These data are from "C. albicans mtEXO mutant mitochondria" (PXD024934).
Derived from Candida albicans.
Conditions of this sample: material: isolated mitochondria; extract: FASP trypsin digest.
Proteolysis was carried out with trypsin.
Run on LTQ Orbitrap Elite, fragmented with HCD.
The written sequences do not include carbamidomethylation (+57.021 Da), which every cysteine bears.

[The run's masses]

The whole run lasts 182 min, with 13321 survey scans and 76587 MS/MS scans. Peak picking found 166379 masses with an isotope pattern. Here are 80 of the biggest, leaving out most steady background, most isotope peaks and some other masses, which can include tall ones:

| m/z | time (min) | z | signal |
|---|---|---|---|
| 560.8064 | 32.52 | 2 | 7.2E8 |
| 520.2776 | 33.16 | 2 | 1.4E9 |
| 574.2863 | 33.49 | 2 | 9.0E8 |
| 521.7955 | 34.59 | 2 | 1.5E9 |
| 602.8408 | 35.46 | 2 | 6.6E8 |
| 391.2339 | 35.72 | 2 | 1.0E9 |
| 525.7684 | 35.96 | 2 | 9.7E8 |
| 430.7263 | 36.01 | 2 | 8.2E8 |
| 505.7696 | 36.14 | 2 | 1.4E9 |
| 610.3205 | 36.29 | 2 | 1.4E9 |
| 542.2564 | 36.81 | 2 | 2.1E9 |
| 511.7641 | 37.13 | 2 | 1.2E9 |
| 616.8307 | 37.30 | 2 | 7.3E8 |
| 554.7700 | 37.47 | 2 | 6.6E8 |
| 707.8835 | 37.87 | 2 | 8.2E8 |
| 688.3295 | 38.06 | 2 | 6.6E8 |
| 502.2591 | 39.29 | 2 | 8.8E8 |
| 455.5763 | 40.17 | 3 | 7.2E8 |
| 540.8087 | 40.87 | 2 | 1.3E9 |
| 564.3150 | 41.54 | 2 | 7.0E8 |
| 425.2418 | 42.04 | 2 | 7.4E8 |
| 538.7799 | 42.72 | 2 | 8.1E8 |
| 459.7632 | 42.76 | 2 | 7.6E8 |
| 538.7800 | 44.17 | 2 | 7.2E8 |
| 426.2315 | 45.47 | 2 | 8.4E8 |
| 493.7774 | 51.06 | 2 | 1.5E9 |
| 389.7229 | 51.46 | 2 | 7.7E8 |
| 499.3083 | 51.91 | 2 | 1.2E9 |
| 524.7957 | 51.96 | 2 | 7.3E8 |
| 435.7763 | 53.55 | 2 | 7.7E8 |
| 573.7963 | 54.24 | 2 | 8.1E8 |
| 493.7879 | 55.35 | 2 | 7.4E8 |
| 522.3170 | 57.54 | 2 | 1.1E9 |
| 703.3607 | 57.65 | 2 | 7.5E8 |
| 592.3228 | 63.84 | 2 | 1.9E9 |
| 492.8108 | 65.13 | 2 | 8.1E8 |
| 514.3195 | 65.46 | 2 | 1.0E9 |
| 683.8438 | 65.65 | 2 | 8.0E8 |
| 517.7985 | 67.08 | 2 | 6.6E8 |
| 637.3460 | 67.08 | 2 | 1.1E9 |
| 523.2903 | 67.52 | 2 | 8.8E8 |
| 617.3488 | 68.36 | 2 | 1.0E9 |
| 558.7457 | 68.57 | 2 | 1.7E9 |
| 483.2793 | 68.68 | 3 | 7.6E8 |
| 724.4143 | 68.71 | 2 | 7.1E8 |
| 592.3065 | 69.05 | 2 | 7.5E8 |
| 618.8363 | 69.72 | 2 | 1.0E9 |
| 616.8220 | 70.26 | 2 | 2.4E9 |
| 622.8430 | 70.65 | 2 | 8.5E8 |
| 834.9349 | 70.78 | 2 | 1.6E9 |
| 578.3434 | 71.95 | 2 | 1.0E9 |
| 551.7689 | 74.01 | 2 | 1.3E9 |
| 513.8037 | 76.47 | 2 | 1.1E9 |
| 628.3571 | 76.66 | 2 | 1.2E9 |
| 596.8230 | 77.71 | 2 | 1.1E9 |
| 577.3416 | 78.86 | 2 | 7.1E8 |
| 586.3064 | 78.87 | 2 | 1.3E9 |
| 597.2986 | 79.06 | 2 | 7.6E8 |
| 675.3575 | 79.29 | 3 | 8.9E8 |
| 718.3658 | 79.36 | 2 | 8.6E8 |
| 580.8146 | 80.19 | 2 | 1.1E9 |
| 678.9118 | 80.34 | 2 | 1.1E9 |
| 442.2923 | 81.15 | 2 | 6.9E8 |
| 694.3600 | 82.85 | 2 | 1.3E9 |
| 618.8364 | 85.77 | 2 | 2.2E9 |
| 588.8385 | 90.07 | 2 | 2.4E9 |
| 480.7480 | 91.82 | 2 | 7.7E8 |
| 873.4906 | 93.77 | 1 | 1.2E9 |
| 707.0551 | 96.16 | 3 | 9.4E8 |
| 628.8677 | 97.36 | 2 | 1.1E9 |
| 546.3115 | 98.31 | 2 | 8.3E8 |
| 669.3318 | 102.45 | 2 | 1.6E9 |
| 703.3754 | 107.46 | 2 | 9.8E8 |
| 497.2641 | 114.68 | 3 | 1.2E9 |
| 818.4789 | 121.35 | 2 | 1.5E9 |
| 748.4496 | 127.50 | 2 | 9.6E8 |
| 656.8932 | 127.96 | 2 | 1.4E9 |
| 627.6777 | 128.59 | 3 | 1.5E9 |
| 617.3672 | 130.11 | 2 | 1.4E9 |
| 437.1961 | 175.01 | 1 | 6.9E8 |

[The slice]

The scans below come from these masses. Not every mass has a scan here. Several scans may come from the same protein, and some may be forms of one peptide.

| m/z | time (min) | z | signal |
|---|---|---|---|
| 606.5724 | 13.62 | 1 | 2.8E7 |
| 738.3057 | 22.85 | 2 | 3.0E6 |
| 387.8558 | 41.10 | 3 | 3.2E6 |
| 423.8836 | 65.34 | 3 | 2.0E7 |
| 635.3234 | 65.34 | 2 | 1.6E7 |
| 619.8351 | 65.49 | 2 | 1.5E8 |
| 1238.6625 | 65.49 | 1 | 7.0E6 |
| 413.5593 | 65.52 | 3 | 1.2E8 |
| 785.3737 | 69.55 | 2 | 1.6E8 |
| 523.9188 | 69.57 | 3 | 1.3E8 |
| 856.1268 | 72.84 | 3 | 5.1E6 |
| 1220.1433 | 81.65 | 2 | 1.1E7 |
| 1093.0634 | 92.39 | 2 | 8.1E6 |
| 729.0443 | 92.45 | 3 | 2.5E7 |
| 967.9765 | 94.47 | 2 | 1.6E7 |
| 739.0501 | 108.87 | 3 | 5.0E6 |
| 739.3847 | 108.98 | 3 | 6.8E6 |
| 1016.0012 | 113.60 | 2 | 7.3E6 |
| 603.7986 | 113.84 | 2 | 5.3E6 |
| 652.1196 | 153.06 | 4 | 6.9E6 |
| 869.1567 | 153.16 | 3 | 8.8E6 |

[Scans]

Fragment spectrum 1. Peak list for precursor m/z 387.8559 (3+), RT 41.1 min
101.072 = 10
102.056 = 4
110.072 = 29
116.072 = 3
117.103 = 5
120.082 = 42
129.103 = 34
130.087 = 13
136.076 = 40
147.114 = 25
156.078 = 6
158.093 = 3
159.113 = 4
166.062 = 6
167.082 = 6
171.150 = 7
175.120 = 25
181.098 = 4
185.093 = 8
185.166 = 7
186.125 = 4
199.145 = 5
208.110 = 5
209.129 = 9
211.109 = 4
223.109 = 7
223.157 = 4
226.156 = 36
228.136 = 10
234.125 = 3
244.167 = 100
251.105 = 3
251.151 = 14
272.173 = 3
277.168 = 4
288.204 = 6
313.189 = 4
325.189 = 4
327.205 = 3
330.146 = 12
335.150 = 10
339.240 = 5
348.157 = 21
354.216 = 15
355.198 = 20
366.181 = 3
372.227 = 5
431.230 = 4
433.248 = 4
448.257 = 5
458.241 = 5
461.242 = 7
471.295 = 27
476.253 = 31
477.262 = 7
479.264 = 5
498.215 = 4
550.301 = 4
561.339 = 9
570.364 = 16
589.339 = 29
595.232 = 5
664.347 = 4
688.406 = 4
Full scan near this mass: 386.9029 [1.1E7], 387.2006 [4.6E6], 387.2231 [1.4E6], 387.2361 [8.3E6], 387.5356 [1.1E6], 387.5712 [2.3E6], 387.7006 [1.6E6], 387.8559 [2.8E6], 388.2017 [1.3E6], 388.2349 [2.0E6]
Potential peptides:
#1 IHIDANYCR [secure]
From: Hydroxyacyl-thioester dehydratase (CAALFM_C403200CA, A0A1D8PLR8)
Peaks accounted for: 110.072 (Imm-H), 136.076 (Imm-Y), 158.093 (y1-NH3), 175.120 (y1), 223.157 (a2), 251.151 (b2), 335.150 (y2), 366.181 (int HID), 479.264 (b4), 498.215 (y3), 550.301 (b5), 595.232 (y4-NH3), 664.347 (b6)
Another precursor seems to contribute: KPSYLVVQPK [z=3] - 147.114 (y1), 226.156 (b2), 244.167 (y2), 313.189 (b3), 372.227 (y3), 471.295 (y4), 476.253 (b4), 570.364 (y5), 589.339 (b5), 688.406 (b6)

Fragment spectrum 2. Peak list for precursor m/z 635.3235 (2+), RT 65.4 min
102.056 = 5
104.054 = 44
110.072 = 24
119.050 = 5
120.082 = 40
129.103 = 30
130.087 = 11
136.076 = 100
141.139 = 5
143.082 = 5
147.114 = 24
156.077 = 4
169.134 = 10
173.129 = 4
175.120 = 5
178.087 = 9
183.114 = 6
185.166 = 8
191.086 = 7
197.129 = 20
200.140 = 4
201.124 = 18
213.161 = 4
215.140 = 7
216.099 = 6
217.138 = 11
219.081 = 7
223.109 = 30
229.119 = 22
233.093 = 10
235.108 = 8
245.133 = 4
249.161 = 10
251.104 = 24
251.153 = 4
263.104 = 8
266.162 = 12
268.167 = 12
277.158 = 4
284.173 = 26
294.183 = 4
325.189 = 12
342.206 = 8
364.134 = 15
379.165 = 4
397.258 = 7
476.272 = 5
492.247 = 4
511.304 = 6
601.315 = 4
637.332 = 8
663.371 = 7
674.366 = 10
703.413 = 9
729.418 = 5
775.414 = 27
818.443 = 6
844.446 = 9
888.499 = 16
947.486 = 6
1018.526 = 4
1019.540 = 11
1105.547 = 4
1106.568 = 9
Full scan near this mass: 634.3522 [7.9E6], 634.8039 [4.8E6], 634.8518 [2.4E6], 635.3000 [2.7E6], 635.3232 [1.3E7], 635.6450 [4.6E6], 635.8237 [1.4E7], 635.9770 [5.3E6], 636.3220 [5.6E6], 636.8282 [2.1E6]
Potential peptides:
#1 YSMLTYNLHK [secure]
From: Hydroxyacyl-thioester dehydratase (CAALFM_C403200CA, A0A1D8PLR8)
Peaks accounted for: 104.054 (Imm-M), 110.072 (Imm-H), 129.103 (y1-H2O), 130.087 (y1-NH3), 136.076 (Imm-Y), 147.114 (y1), 191.086 (int SM-CO), 197.129 (int LT-H2O), 215.140 (int LT), 217.138 (int ML-CO), 219.081 (int SM), 223.109 (a2), 233.093 (b2-H2O), 245.133 (int ML), 251.104 (b2), 251.153 (int LH), 266.162 (y2-H2O), 284.173 (y2), 364.134 (b3-H2O), 379.165 (int TYN), 397.258 (y3), 492.247 (int LTYN), 511.304 (y4), 674.366 (y5), 775.414 (y6), 888.499 (y7), 1019.540 (y8), 1106.568 (y9)

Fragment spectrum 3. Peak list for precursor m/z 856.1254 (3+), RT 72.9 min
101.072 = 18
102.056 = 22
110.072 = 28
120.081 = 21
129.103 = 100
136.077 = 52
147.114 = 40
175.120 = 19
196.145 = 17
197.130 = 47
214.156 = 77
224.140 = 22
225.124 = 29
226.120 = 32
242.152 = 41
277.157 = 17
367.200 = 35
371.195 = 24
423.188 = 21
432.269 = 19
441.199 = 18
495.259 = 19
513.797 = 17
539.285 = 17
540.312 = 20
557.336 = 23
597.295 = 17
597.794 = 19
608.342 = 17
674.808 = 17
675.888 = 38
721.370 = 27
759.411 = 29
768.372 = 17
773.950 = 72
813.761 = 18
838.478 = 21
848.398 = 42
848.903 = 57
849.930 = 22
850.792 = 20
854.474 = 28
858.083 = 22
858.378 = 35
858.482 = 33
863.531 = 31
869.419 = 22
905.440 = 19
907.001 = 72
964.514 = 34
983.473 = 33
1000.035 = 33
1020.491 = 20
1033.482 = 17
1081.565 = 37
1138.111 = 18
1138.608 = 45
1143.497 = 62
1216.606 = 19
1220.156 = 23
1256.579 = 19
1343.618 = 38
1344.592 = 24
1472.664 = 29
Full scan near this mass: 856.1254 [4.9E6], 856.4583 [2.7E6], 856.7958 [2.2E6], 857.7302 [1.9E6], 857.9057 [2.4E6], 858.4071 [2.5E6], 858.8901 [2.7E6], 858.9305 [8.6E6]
Potential peptides:
#1 KYLYADHEPVPQVYPLPQRPR [secure]
From: NADH-ubiquinone oxidoreductase 9.5 kDa subunit (CAALFM_C403400WA, A0A1D8PLS9)
Peaks accounted for: 101.072 (Imm-Q), 102.056 (Imm-E), 110.072 (Imm-H), 136.077 (Imm-Y), 175.120 (y1), 432.269 (y7++), 513.797 (y8++), 675.888 (y11++), 721.370 (b12++), 773.950 (y13++), 838.478 (y14++), 863.531 (y7), 907.001 (y15++), 964.514 (y16++), 1000.035 (y17++), 1020.491 (b8), 1081.565 (y18++), 1138.111 (y19++), 1138.608 (y19++ isotope), 1216.606 (b10)

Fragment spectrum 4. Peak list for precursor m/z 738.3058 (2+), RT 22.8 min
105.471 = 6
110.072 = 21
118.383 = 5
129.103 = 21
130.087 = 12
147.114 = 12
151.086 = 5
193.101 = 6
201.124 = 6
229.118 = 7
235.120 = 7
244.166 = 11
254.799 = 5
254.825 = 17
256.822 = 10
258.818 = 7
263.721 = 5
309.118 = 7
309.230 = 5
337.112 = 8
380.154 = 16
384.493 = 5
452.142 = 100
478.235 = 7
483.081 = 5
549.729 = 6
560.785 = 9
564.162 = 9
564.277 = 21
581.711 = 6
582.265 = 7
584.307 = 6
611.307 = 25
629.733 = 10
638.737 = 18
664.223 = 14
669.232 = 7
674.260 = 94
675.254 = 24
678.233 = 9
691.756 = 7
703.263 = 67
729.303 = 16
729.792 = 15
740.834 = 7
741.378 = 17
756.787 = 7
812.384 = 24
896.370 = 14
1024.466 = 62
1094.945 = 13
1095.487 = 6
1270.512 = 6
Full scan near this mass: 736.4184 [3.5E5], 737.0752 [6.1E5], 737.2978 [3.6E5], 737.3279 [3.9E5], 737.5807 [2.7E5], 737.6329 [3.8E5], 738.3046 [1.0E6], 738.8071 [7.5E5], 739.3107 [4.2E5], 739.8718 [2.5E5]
Potential peptides: unknown

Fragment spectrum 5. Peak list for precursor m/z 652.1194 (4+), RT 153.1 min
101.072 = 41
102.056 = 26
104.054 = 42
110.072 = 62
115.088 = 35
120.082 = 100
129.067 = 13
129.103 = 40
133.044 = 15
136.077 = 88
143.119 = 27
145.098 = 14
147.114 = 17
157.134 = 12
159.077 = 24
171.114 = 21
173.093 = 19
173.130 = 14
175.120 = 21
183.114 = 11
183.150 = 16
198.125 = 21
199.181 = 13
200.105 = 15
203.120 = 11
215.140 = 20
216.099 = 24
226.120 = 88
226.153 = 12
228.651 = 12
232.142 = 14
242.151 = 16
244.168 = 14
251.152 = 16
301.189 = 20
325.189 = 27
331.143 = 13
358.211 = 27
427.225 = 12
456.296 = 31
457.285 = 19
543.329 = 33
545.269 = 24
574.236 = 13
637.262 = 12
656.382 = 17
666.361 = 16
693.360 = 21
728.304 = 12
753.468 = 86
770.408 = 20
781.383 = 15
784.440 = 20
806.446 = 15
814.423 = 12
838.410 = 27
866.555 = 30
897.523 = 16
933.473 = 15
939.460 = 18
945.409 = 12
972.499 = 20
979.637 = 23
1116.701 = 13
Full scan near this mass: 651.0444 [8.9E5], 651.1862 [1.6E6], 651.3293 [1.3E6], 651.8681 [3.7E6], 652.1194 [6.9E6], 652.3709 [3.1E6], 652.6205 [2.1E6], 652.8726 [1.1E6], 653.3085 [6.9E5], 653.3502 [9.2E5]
Potential peptides:
#1 TNKPSIEYLAEELHLLPISPAIR with an M+1 precursor [probable]
From: CCR4-NOT core DEDD family RNase subunit (POP2, Q5A8L5)
Peaks accounted for: 102.056 (Imm-E), 110.072 (Imm-H), 136.077 (Imm-Y), 175.120 (y1), 216.099 (b2), 228.651 (y4++), 427.225 (int PSIE), 456.296 (y4), 543.329 (y5), 753.468 (y7), 770.408 (b7), 866.555 (y8), 933.473 (b8), 979.637 (y9), 1116.701 (y10)

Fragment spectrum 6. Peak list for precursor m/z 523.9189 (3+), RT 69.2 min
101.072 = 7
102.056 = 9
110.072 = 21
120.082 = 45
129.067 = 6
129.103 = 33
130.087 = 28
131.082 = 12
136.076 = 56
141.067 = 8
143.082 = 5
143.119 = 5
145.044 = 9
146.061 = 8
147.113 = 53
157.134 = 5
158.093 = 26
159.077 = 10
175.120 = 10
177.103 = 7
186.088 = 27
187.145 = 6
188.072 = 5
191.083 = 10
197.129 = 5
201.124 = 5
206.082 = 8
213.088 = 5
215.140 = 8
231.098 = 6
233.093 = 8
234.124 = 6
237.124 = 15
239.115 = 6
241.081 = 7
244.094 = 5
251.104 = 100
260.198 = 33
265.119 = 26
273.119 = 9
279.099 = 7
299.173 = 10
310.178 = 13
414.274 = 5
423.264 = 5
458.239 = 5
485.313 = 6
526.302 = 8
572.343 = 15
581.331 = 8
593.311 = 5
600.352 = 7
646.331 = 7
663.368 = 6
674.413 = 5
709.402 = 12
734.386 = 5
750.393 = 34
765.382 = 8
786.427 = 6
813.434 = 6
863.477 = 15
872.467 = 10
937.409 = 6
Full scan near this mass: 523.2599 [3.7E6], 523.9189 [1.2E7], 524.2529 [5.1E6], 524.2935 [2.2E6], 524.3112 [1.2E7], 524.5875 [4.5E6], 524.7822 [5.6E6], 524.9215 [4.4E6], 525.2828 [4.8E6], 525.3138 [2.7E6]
Potential peptides:
#1 DYSANFYHSAGPLK [secure]
From: NADH dehydrogenase [ubiquinone] iron-sulfur protein 4, mitochondrial (CAALFM_C101010WA, A0A1D8PCD3)
Peaks accounted for: 101.072 (int AG-CO), 110.072 (Imm-H), 120.082 (Imm-F), 129.067 (int AG), 129.103 (y1-H2O), 130.087 (y1-NH3), 131.082 (int SA-CO), 136.076 (Imm-Y), 141.067 (int SA-H2O), 147.113 (y1), 158.093 (int AN-CO), 159.077 (int SA), 186.088 (int AN), 251.104 (a2), 260.198 (y2), 273.119 (int SAN), 279.099 (b2), 414.274 (y4), 485.313 (y5), 572.343 (y6), 646.331 (y12++), 709.402 (y7), 872.467 (y8)

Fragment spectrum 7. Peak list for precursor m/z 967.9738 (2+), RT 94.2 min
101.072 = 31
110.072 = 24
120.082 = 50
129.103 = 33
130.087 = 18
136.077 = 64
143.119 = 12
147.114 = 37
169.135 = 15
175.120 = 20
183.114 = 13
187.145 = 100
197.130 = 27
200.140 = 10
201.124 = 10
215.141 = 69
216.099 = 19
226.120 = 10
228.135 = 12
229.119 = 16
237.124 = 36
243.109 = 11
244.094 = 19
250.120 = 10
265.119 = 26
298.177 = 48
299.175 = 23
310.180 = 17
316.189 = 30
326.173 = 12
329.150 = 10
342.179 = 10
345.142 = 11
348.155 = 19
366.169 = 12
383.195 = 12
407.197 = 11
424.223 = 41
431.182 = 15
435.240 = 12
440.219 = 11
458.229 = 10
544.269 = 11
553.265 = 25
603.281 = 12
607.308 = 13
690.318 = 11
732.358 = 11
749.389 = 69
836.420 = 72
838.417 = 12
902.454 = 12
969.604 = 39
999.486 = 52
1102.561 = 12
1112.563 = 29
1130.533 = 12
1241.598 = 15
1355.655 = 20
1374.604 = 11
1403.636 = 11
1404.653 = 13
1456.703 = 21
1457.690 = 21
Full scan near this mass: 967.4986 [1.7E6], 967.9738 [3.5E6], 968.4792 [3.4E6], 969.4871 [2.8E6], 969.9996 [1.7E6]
Potential peptides:
#1 TLTYTNELYSPVENYK [secure]
From: Hydroxyacyl-thioester dehydratase (CAALFM_C403200CA, A0A1D8PLR8)
Peaks accounted for: 129.103 (y1-H2O), 130.087 (y1-NH3), 136.077 (Imm-Y), 147.114 (y1), 187.145 (a2), 197.130 (b2-H2O), 201.124 (int VE-CO), 215.141 (b2), 216.099 (int TN), 229.119 (int VE), 237.124 (int TY-CO), 244.094 (int NE), 265.119 (int TY), 298.177 (b3-H2O), 310.180 (y2), 316.189 (b3), 326.173 (int PVE), 345.142 (int TNE), 348.155 (int YSP), 366.169 (int TYT), 407.197 (y3-NH3), 424.223 (y3), 440.219 (int PVEN), 458.229 (int TNEL), 553.265 (y4), 603.281 (int PVENY), 732.358 (y6-NH3), 749.389 (y6), 836.420 (y7), 999.486 (y8), 1112.563 (y9), 1355.655 (y11), 1456.703 (y12)

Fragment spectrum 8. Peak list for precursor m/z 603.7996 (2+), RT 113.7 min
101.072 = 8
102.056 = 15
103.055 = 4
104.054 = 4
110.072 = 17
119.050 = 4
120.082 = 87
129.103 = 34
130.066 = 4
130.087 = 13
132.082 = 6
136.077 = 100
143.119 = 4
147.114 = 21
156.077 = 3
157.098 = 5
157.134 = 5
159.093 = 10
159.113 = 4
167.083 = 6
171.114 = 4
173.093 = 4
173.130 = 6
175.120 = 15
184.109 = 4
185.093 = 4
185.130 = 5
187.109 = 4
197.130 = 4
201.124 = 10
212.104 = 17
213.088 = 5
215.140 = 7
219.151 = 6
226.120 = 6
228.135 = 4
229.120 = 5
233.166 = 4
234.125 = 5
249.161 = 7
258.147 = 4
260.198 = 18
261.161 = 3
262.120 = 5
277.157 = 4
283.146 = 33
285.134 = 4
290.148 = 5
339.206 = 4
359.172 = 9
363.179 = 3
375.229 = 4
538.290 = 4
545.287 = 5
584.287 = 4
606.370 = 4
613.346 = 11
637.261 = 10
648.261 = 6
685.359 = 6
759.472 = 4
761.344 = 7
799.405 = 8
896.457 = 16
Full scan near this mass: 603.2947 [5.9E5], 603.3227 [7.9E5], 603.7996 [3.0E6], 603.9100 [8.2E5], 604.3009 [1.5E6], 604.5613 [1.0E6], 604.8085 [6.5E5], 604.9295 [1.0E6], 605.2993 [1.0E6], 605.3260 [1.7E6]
Potential peptides:
#1 YFPNFYDLK [secure]
From: CCR4-NOT core DEDD family RNase subunit (POP2, Q5A8L5)
Peaks accounted for: 120.082 (Imm-F), 129.103 (y1-H2O), 130.087 (y1-NH3), 136.077 (Imm-Y), 147.114 (y1), 184.109 (int PN-CO), 201.124 (int DL-CO), 212.104 (int PN), 229.120 (int DL), 234.125 (int NF-CO), 260.198 (y2), 262.120 (int NF), 283.146 (a2), 359.172 (int FPN), 375.229 (y3), 538.290 (y4), 637.261 (int PNFYD), 685.359 (y5), 799.405 (y6), 896.457 (y7)

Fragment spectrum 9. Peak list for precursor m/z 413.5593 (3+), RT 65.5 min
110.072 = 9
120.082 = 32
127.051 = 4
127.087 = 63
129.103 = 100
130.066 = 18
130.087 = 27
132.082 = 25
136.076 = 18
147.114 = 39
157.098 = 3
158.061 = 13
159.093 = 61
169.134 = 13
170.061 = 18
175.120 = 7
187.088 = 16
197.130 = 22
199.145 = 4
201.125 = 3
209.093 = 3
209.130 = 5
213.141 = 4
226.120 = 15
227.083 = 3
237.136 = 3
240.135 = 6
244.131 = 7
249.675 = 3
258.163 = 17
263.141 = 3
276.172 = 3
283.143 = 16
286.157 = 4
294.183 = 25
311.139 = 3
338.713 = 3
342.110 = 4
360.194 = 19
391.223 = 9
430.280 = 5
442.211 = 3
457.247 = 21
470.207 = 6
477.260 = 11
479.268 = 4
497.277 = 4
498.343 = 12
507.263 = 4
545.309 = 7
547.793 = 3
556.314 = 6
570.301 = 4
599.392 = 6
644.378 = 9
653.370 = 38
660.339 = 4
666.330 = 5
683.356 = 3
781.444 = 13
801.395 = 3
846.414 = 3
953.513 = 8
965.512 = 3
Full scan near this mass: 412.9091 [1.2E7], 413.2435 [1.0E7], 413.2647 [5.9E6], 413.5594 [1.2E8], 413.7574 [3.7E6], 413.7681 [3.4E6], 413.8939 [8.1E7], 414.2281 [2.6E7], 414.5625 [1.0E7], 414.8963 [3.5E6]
Potential peptides:
#1 VWGDKPVYFK [secure]
From: NADH-ubiquinone oxidoreductase 9.5 kDa subunit (CAALFM_C403400WA, A0A1D8PLS9)
Peaks accounted for: 120.082 (Imm-F), 129.103 (y1-H2O), 130.087 (y1-NH3), 136.076 (Imm-Y), 147.114 (y1), 159.093 (Imm-W), 258.163 (a2), 276.172 (y2-H2O), 286.157 (b2), 294.183 (y2), 360.194 (int PVY), 457.247 (y3), 477.260 (y8++), 507.263 (int PVYF), 556.314 (y4), 570.301 (y9++), 653.370 (y5), 666.330 (b6-NH3), 683.356 (b6), 953.513 (y8)
Another precursor seems to contribute: VGSLVHVDAALR [z=3] - 157.098 (b2), 175.120 (y1), 244.131 (b3), 430.280 (y4), 545.309 (y5), 644.378 (y6)

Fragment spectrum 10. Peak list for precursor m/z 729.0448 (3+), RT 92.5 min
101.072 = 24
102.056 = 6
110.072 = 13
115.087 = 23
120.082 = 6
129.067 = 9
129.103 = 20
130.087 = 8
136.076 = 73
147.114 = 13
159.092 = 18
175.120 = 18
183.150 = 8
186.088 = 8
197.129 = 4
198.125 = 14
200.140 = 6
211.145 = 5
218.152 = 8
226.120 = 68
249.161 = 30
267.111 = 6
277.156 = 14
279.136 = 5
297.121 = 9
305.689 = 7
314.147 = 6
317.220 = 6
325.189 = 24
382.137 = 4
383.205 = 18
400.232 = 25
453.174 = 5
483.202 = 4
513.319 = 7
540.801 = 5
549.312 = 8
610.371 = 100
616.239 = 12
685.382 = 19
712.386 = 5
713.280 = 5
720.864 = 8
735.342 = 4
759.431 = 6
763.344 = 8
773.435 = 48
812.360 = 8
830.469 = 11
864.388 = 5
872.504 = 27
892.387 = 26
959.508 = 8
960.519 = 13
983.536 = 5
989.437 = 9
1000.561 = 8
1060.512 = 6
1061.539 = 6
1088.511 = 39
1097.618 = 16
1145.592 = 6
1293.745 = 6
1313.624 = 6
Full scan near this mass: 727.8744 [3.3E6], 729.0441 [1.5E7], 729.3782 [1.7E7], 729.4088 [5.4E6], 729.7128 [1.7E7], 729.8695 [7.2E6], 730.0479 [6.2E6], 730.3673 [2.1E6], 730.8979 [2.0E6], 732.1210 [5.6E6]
Potential peptides:
#1 YLYADHEPVPQVYPLPQR [secure]
From: NADH-ubiquinone oxidoreductase 9.5 kDa subunit (CAALFM_C403400WA, A0A1D8PLS9)
Peaks accounted for: 101.072 (Imm-Q), 102.056 (Imm-E), 110.072 (Imm-H), 136.076 (Imm-Y), 175.120 (y1), 183.150 (int PL-CO), 197.129 (int PV), 198.125 (int PQ-CO), 211.145 (int PL), 226.120 (int PQ), 249.161 (a2), 267.111 (int HE), 277.156 (b2), 305.689 (y5++), 325.189 (int VPQ), 382.137 (int DHE), 383.205 (y3-NH3), 400.232 (y3), 453.174 (int ADHE), 513.319 (y4), 540.801 (y9-NH3++), 549.312 (y9++), 610.371 (y5), 763.344 (b6), 773.435 (y6), 864.388 (a7), 872.504 (y7), 892.387 (b7), 983.536 (y8-NH3), 989.437 (b8), 1000.561 (y8), 1060.512 (a9), 1088.511 (b9), 1097.618 (y9), 1293.745 (y11), 1313.624 (b11)

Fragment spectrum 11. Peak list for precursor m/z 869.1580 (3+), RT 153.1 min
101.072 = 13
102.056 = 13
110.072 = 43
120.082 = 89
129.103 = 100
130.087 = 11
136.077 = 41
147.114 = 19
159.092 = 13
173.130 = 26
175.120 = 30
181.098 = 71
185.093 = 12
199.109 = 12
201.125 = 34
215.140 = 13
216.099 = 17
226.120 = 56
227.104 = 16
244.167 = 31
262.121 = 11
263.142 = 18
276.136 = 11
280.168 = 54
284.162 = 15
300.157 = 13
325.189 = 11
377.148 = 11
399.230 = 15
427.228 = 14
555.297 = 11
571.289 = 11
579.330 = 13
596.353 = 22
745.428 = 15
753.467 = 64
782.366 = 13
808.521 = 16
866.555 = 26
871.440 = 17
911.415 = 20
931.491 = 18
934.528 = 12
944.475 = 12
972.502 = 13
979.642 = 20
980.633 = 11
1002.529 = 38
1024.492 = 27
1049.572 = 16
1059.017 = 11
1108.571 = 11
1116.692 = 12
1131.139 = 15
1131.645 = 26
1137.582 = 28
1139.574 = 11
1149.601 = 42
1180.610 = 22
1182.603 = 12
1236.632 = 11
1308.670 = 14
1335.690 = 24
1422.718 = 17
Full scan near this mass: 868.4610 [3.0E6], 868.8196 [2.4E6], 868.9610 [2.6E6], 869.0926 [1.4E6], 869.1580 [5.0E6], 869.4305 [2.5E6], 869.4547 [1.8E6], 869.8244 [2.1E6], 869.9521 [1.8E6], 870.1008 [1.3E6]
Potential peptides:
#1 TNKPSIEYLAEELHLLPISPAIR with an M+1 precursor [probable]
From: CCR4-NOT core DEDD family RNase subunit (POP2, Q5A8L5)
Peaks accounted for: 102.056 (Imm-E), 110.072 (Imm-H), 136.077 (Imm-Y), 175.120 (y1), 216.099 (b2), 753.467 (y7), 866.555 (y8), 979.642 (y9), 1116.692 (y10), 1131.139 (y20++), 1131.645 (y20++ isotope)

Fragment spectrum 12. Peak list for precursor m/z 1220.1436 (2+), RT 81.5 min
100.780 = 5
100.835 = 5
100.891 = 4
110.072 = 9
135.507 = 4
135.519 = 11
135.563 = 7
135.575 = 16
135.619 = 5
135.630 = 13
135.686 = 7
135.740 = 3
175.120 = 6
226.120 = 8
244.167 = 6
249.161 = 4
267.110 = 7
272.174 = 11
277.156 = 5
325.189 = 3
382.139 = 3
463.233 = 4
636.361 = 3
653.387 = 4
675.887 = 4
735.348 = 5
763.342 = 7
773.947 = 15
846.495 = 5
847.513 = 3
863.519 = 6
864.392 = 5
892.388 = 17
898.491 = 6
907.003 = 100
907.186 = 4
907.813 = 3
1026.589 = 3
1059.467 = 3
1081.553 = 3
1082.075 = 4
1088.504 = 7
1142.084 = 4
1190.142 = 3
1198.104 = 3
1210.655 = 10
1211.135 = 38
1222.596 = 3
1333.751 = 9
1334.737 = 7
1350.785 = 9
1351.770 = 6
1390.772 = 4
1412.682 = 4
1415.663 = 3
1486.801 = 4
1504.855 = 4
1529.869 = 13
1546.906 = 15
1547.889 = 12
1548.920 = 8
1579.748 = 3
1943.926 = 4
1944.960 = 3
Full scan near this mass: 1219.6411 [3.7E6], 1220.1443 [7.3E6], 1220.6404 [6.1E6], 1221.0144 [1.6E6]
Potential peptides:
#1 YLYADHEPVPQVYPLPQRPR with an M+1 precursor [secure]
From: NADH-ubiquinone oxidoreductase 9.5 kDa subunit (CAALFM_C403400WA, A0A1D8PLS9)
Peaks accounted for: 110.072 (Imm-H), 175.120 (y1), 226.120 (int PQ), 249.161 (a2), 267.110 (int HE), 272.174 (y2), 277.156 (b2), 325.189 (int VPQ), 382.139 (int DHE), 463.233 (int HEPV), 636.361 (y5-NH3), 653.387 (y5), 675.887 (y11++), 735.348 (a6), 763.342 (b6), 773.947 (y13++), 846.495 (y7-NH3), 863.519 (y7), 864.392 (a7), 892.388 (b7), 898.491 (y15-NH3++), 907.003 (y15++), 1026.589 (y8), 1081.553 (y18++), 1088.504 (b9), 1211.135 (prec-NH3++), 1333.751 (y11-NH3), 1350.785 (y11), 1412.682 (b12), 1529.869 (y13-NH3), 1546.906 (y13)

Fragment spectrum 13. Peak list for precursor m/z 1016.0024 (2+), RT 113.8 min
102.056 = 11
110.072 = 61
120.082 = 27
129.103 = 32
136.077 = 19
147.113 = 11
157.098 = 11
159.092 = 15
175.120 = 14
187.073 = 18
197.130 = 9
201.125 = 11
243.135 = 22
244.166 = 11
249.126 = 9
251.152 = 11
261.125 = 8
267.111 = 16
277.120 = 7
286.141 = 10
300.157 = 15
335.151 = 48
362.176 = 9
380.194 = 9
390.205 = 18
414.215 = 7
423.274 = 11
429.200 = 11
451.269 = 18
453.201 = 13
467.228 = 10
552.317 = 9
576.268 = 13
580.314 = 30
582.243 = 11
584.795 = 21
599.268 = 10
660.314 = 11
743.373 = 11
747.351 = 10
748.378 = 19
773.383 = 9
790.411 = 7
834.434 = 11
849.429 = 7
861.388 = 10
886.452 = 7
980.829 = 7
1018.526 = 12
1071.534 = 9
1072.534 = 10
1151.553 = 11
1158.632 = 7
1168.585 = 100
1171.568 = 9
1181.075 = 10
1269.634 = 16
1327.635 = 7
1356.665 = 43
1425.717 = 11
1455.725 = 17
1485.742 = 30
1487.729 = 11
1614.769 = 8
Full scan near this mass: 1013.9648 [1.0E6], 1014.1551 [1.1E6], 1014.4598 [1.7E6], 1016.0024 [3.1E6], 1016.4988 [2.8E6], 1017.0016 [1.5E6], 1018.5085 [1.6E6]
Potential peptides:
#1 GELEFVSTPPLNSPIDCR [secure]
From: Hydroxyacyl-thioester dehydratase (CAALFM_C403200CA, A0A1D8PLR8)
Peaks accounted for: 102.056 (Imm-E), 120.082 (Imm-F), 175.120 (y1), 187.073 (b2), 286.141 (int STP), 300.157 (b3), 335.151 (y2), 390.205 (int LEF), 429.200 (b4), 576.268 (b5), 584.795 (y10++), 660.314 (y5), 747.351 (y6), 861.388 (y7), 1071.534 (y9), 1072.534 (y9 isotope), 1151.553 (y10-NH3), 1168.585 (y10), 1269.634 (y11), 1356.665 (y12), 1455.725 (y13)

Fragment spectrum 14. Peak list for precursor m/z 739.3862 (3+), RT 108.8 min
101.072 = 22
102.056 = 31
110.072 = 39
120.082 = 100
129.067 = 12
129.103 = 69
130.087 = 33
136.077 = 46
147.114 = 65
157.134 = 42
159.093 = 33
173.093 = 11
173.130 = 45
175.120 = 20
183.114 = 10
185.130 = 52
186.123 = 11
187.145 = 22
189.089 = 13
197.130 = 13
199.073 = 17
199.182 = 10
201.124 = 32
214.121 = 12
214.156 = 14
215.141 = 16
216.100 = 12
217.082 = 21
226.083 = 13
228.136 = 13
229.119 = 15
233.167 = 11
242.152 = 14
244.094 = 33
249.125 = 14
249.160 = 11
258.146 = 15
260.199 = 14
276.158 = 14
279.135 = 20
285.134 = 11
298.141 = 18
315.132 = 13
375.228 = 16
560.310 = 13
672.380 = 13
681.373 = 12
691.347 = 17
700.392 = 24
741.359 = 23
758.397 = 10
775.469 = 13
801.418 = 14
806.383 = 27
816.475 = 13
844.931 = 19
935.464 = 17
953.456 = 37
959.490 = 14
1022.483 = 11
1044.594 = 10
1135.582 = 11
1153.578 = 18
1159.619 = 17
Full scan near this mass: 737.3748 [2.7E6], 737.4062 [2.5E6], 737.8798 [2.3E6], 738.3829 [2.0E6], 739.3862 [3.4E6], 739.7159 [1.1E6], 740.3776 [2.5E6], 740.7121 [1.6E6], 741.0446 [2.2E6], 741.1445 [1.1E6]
Potential peptides:
#1 LAENVSSN[Deamidated]GPSFHVSSIDLLK with an M+1 precursor [favoured]
From: Hydroxyacyl-thioester dehydratase (CAALFM_C403200CA, A0A1D8PLR8), if the peptide is right
Peaks accounted for: 102.056 (Imm-E), 110.072 (Imm-H), 120.082 (Imm-F), 129.103 (y1-H2O), 130.087 (y1-NH3), 147.114 (y1), 157.134 (a2), 185.130 (b2), 187.145 (y3++), 260.199 (y2), 315.132 (int AEN), 700.392 (y13++), 775.469 (y7), 801.418 (y15++), 844.931 (y16++)

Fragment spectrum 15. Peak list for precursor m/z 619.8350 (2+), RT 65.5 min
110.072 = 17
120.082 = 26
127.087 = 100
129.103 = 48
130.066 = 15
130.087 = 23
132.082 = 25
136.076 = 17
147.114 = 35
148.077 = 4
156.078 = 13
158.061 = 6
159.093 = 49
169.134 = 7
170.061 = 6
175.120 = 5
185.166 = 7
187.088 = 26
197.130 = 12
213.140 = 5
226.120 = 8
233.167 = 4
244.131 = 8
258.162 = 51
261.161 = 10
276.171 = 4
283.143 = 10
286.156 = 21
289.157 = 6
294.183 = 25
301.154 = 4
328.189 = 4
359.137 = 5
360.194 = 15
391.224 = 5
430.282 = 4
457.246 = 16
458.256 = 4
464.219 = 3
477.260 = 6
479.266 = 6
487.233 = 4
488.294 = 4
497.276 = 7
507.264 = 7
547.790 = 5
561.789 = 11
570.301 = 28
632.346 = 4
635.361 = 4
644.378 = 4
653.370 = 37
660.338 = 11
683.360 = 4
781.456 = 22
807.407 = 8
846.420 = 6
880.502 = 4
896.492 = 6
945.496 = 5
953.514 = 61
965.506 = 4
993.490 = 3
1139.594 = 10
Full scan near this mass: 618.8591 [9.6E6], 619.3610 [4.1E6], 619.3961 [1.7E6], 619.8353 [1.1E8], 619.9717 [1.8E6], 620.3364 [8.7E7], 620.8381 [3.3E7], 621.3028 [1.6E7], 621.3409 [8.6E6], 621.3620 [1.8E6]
The same neutral mass as scan 9, at another charge and at about the same time. Recurring here: that scan's b6, y1, y2, y3, y5, y8, y8++ and y9++.
Potential peptides:
#1 VWGDKPVYFK [secure]
From: NADH-ubiquinone oxidoreductase 9.5 kDa subunit (CAALFM_C403400WA, A0A1D8PLS9)
Peaks accounted for: 120.082 (Imm-F), 129.103 (y1-H2O), 130.087 (y1-NH3), 136.076 (Imm-Y), 147.114 (y1), 159.093 (Imm-W), 169.134 (int PV-CO), 197.130 (int PV), 258.162 (a2), 276.171 (y2-H2O), 286.156 (b2), 294.183 (y2), 301.154 (int GDK), 359.137 (int WGD), 360.194 (int PVY), 457.246 (y3), 477.260 (y8++), 487.233 (int WGDK), 507.264 (int PVYF), 561.789 (y9-NH3++), 570.301 (y9++), 653.370 (y5), 683.360 (b6), 896.492 (y7), 945.496 (b8), 953.514 (y8), 1139.594 (y9)
Another precursor seems to contribute: VGSLVHVDAALR [z=2] - 175.120 (y1), 244.131 (b3), 430.282 (y4), 644.378 (y6), 880.502 (y8)

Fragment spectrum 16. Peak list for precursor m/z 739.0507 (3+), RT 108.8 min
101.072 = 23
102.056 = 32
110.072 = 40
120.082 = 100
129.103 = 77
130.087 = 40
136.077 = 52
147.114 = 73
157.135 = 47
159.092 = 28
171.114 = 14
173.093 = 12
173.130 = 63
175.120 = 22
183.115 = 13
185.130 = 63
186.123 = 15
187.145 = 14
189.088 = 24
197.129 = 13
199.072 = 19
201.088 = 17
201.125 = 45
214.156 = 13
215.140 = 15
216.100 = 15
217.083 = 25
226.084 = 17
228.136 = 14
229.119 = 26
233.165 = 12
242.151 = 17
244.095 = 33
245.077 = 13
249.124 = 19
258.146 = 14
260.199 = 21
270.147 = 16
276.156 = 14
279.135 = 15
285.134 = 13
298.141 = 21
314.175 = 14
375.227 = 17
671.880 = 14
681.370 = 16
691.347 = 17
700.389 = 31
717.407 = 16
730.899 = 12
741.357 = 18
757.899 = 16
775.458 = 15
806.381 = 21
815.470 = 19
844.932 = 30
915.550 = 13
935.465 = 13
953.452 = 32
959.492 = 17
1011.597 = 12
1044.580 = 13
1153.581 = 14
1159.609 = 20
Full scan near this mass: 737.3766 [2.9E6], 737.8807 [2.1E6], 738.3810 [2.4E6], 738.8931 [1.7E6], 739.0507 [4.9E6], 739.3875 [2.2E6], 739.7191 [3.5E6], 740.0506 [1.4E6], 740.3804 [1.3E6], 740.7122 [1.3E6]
Potential peptides:
#1 LAENVSSN[Deamidated]GPSFHVSSIDLLK [secure]
From: Hydroxyacyl-thioester dehydratase (CAALFM_C403200CA, A0A1D8PLR8)
Peaks accounted for: 102.056 (Imm-E), 110.072 (Imm-H), 120.082 (Imm-F), 129.103 (y1-H2O), 130.087 (y1-NH3), 147.114 (y1), 157.135 (a2), 185.130 (b2), 187.145 (y3++), 260.199 (y2), 314.175 (b3), 671.880 (y12++), 700.389 (y13++), 757.899 (y14++), 775.458 (y7), 844.932 (y16++), 1011.597 (y9)

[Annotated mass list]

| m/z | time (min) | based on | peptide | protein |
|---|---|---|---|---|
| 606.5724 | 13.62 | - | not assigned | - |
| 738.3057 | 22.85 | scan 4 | not assigned | - |
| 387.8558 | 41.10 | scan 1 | IHIDANYCR | Hydroxyacyl-thioester dehydratase (A0A1D8PLR8) |
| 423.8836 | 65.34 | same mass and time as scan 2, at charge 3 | YSMLTYNLHK | Hydroxyacyl-thioester dehydratase (A0A1D8PLR8) |
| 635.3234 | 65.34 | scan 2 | YSMLTYNLHK | Hydroxyacyl-thioester dehydratase (A0A1D8PLR8) |
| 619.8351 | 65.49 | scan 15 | VWGDKPVYFK | NADH-ubiquinone oxidoreductase 9.5 kDa subunit (A0A1D8PLS9) |
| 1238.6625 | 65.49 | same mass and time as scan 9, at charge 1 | VWGDKPVYFK | NADH-ubiquinone oxidoreductase 9.5 kDa subunit (A0A1D8PLS9) |
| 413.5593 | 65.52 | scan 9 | VWGDKPVYFK | NADH-ubiquinone oxidoreductase 9.5 kDa subunit (A0A1D8PLS9) |
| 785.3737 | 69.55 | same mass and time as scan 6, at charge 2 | DYSANFYHSAGPLK | CAALFM_C101010WA |
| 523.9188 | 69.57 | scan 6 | DYSANFYHSAGPLK | CAALFM_C101010WA |
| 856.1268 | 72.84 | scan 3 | KYLYADHEPVPQVYPLPQRPR | NADH-ubiquinone oxidoreductase 9.5 kDa subunit (A0A1D8PLS9) |
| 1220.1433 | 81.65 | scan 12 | YLYADHEPVPQVYPLPQRPR with an M+1 precursor | NADH-ubiquinone oxidoreductase 9.5 kDa subunit (A0A1D8PLS9) |
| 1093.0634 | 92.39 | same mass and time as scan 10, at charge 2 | YLYADHEPVPQVYPLPQR | NADH-ubiquinone oxidoreductase 9.5 kDa subunit (A0A1D8PLS9) |
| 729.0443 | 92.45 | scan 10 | YLYADHEPVPQVYPLPQR | NADH-ubiquinone oxidoreductase 9.5 kDa subunit (A0A1D8PLS9) |
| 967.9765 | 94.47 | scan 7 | TLTYTNELYSPVENYK | Hydroxyacyl-thioester dehydratase (A0A1D8PLR8) |
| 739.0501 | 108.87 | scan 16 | LAENVSSN[Deamidated]GPSFHVSSIDLLK | Hydroxyacyl-thioester dehydratase (A0A1D8PLR8) |
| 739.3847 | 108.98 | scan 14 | LAENVSSN[Deamidated]GPSFHVSSIDLLK with an M+1 precursor (uncertain) | Hydroxyacyl-thioester dehydratase (A0A1D8PLR8), if the peptide is right |
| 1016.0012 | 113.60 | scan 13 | GELEFVSTPPLNSPIDCR | Hydroxyacyl-thioester dehydratase (A0A1D8PLR8) |
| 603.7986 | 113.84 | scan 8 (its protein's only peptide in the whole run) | YFPNFYDLK | POP2 (rests on one peptide) |
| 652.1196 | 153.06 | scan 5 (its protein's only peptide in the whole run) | TNKPSIEYLAEELHLLPISPAIR with an M+1 precursor | POP2 (rests on one peptide) |
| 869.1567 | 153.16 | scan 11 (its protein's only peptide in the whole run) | TNKPSIEYLAEELHLLPISPAIR with an M+1 precursor | POP2 (rests on one peptide) |

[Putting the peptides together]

- Scans 1, 2, 7, 13 and 16: 5 peptides of Hydroxyacyl-thioester dehydratase (CAALFM_C403200CA, A0A1D8PLR8). These scans cover residues 100-117 and 151-206 of its 291 residues. Scan 14 may belong here too.
- Scans 3, 9, 10, 12 and 15: 4 peptides of NADH-ubiquinone oxidoreductase 9.5 kDa subunit (CAALFM_C403400WA, A0A1D8PLS9). These scans cover residues 6-15 and 53-73 of its 83 residues.
- Scans 5, 8 and 11: 2 peptides of CCR4-NOT core DEDD family RNase subunit (POP2, Q5A8L5). These scans cover residues 335-343 and 370-392 of its 492 residues.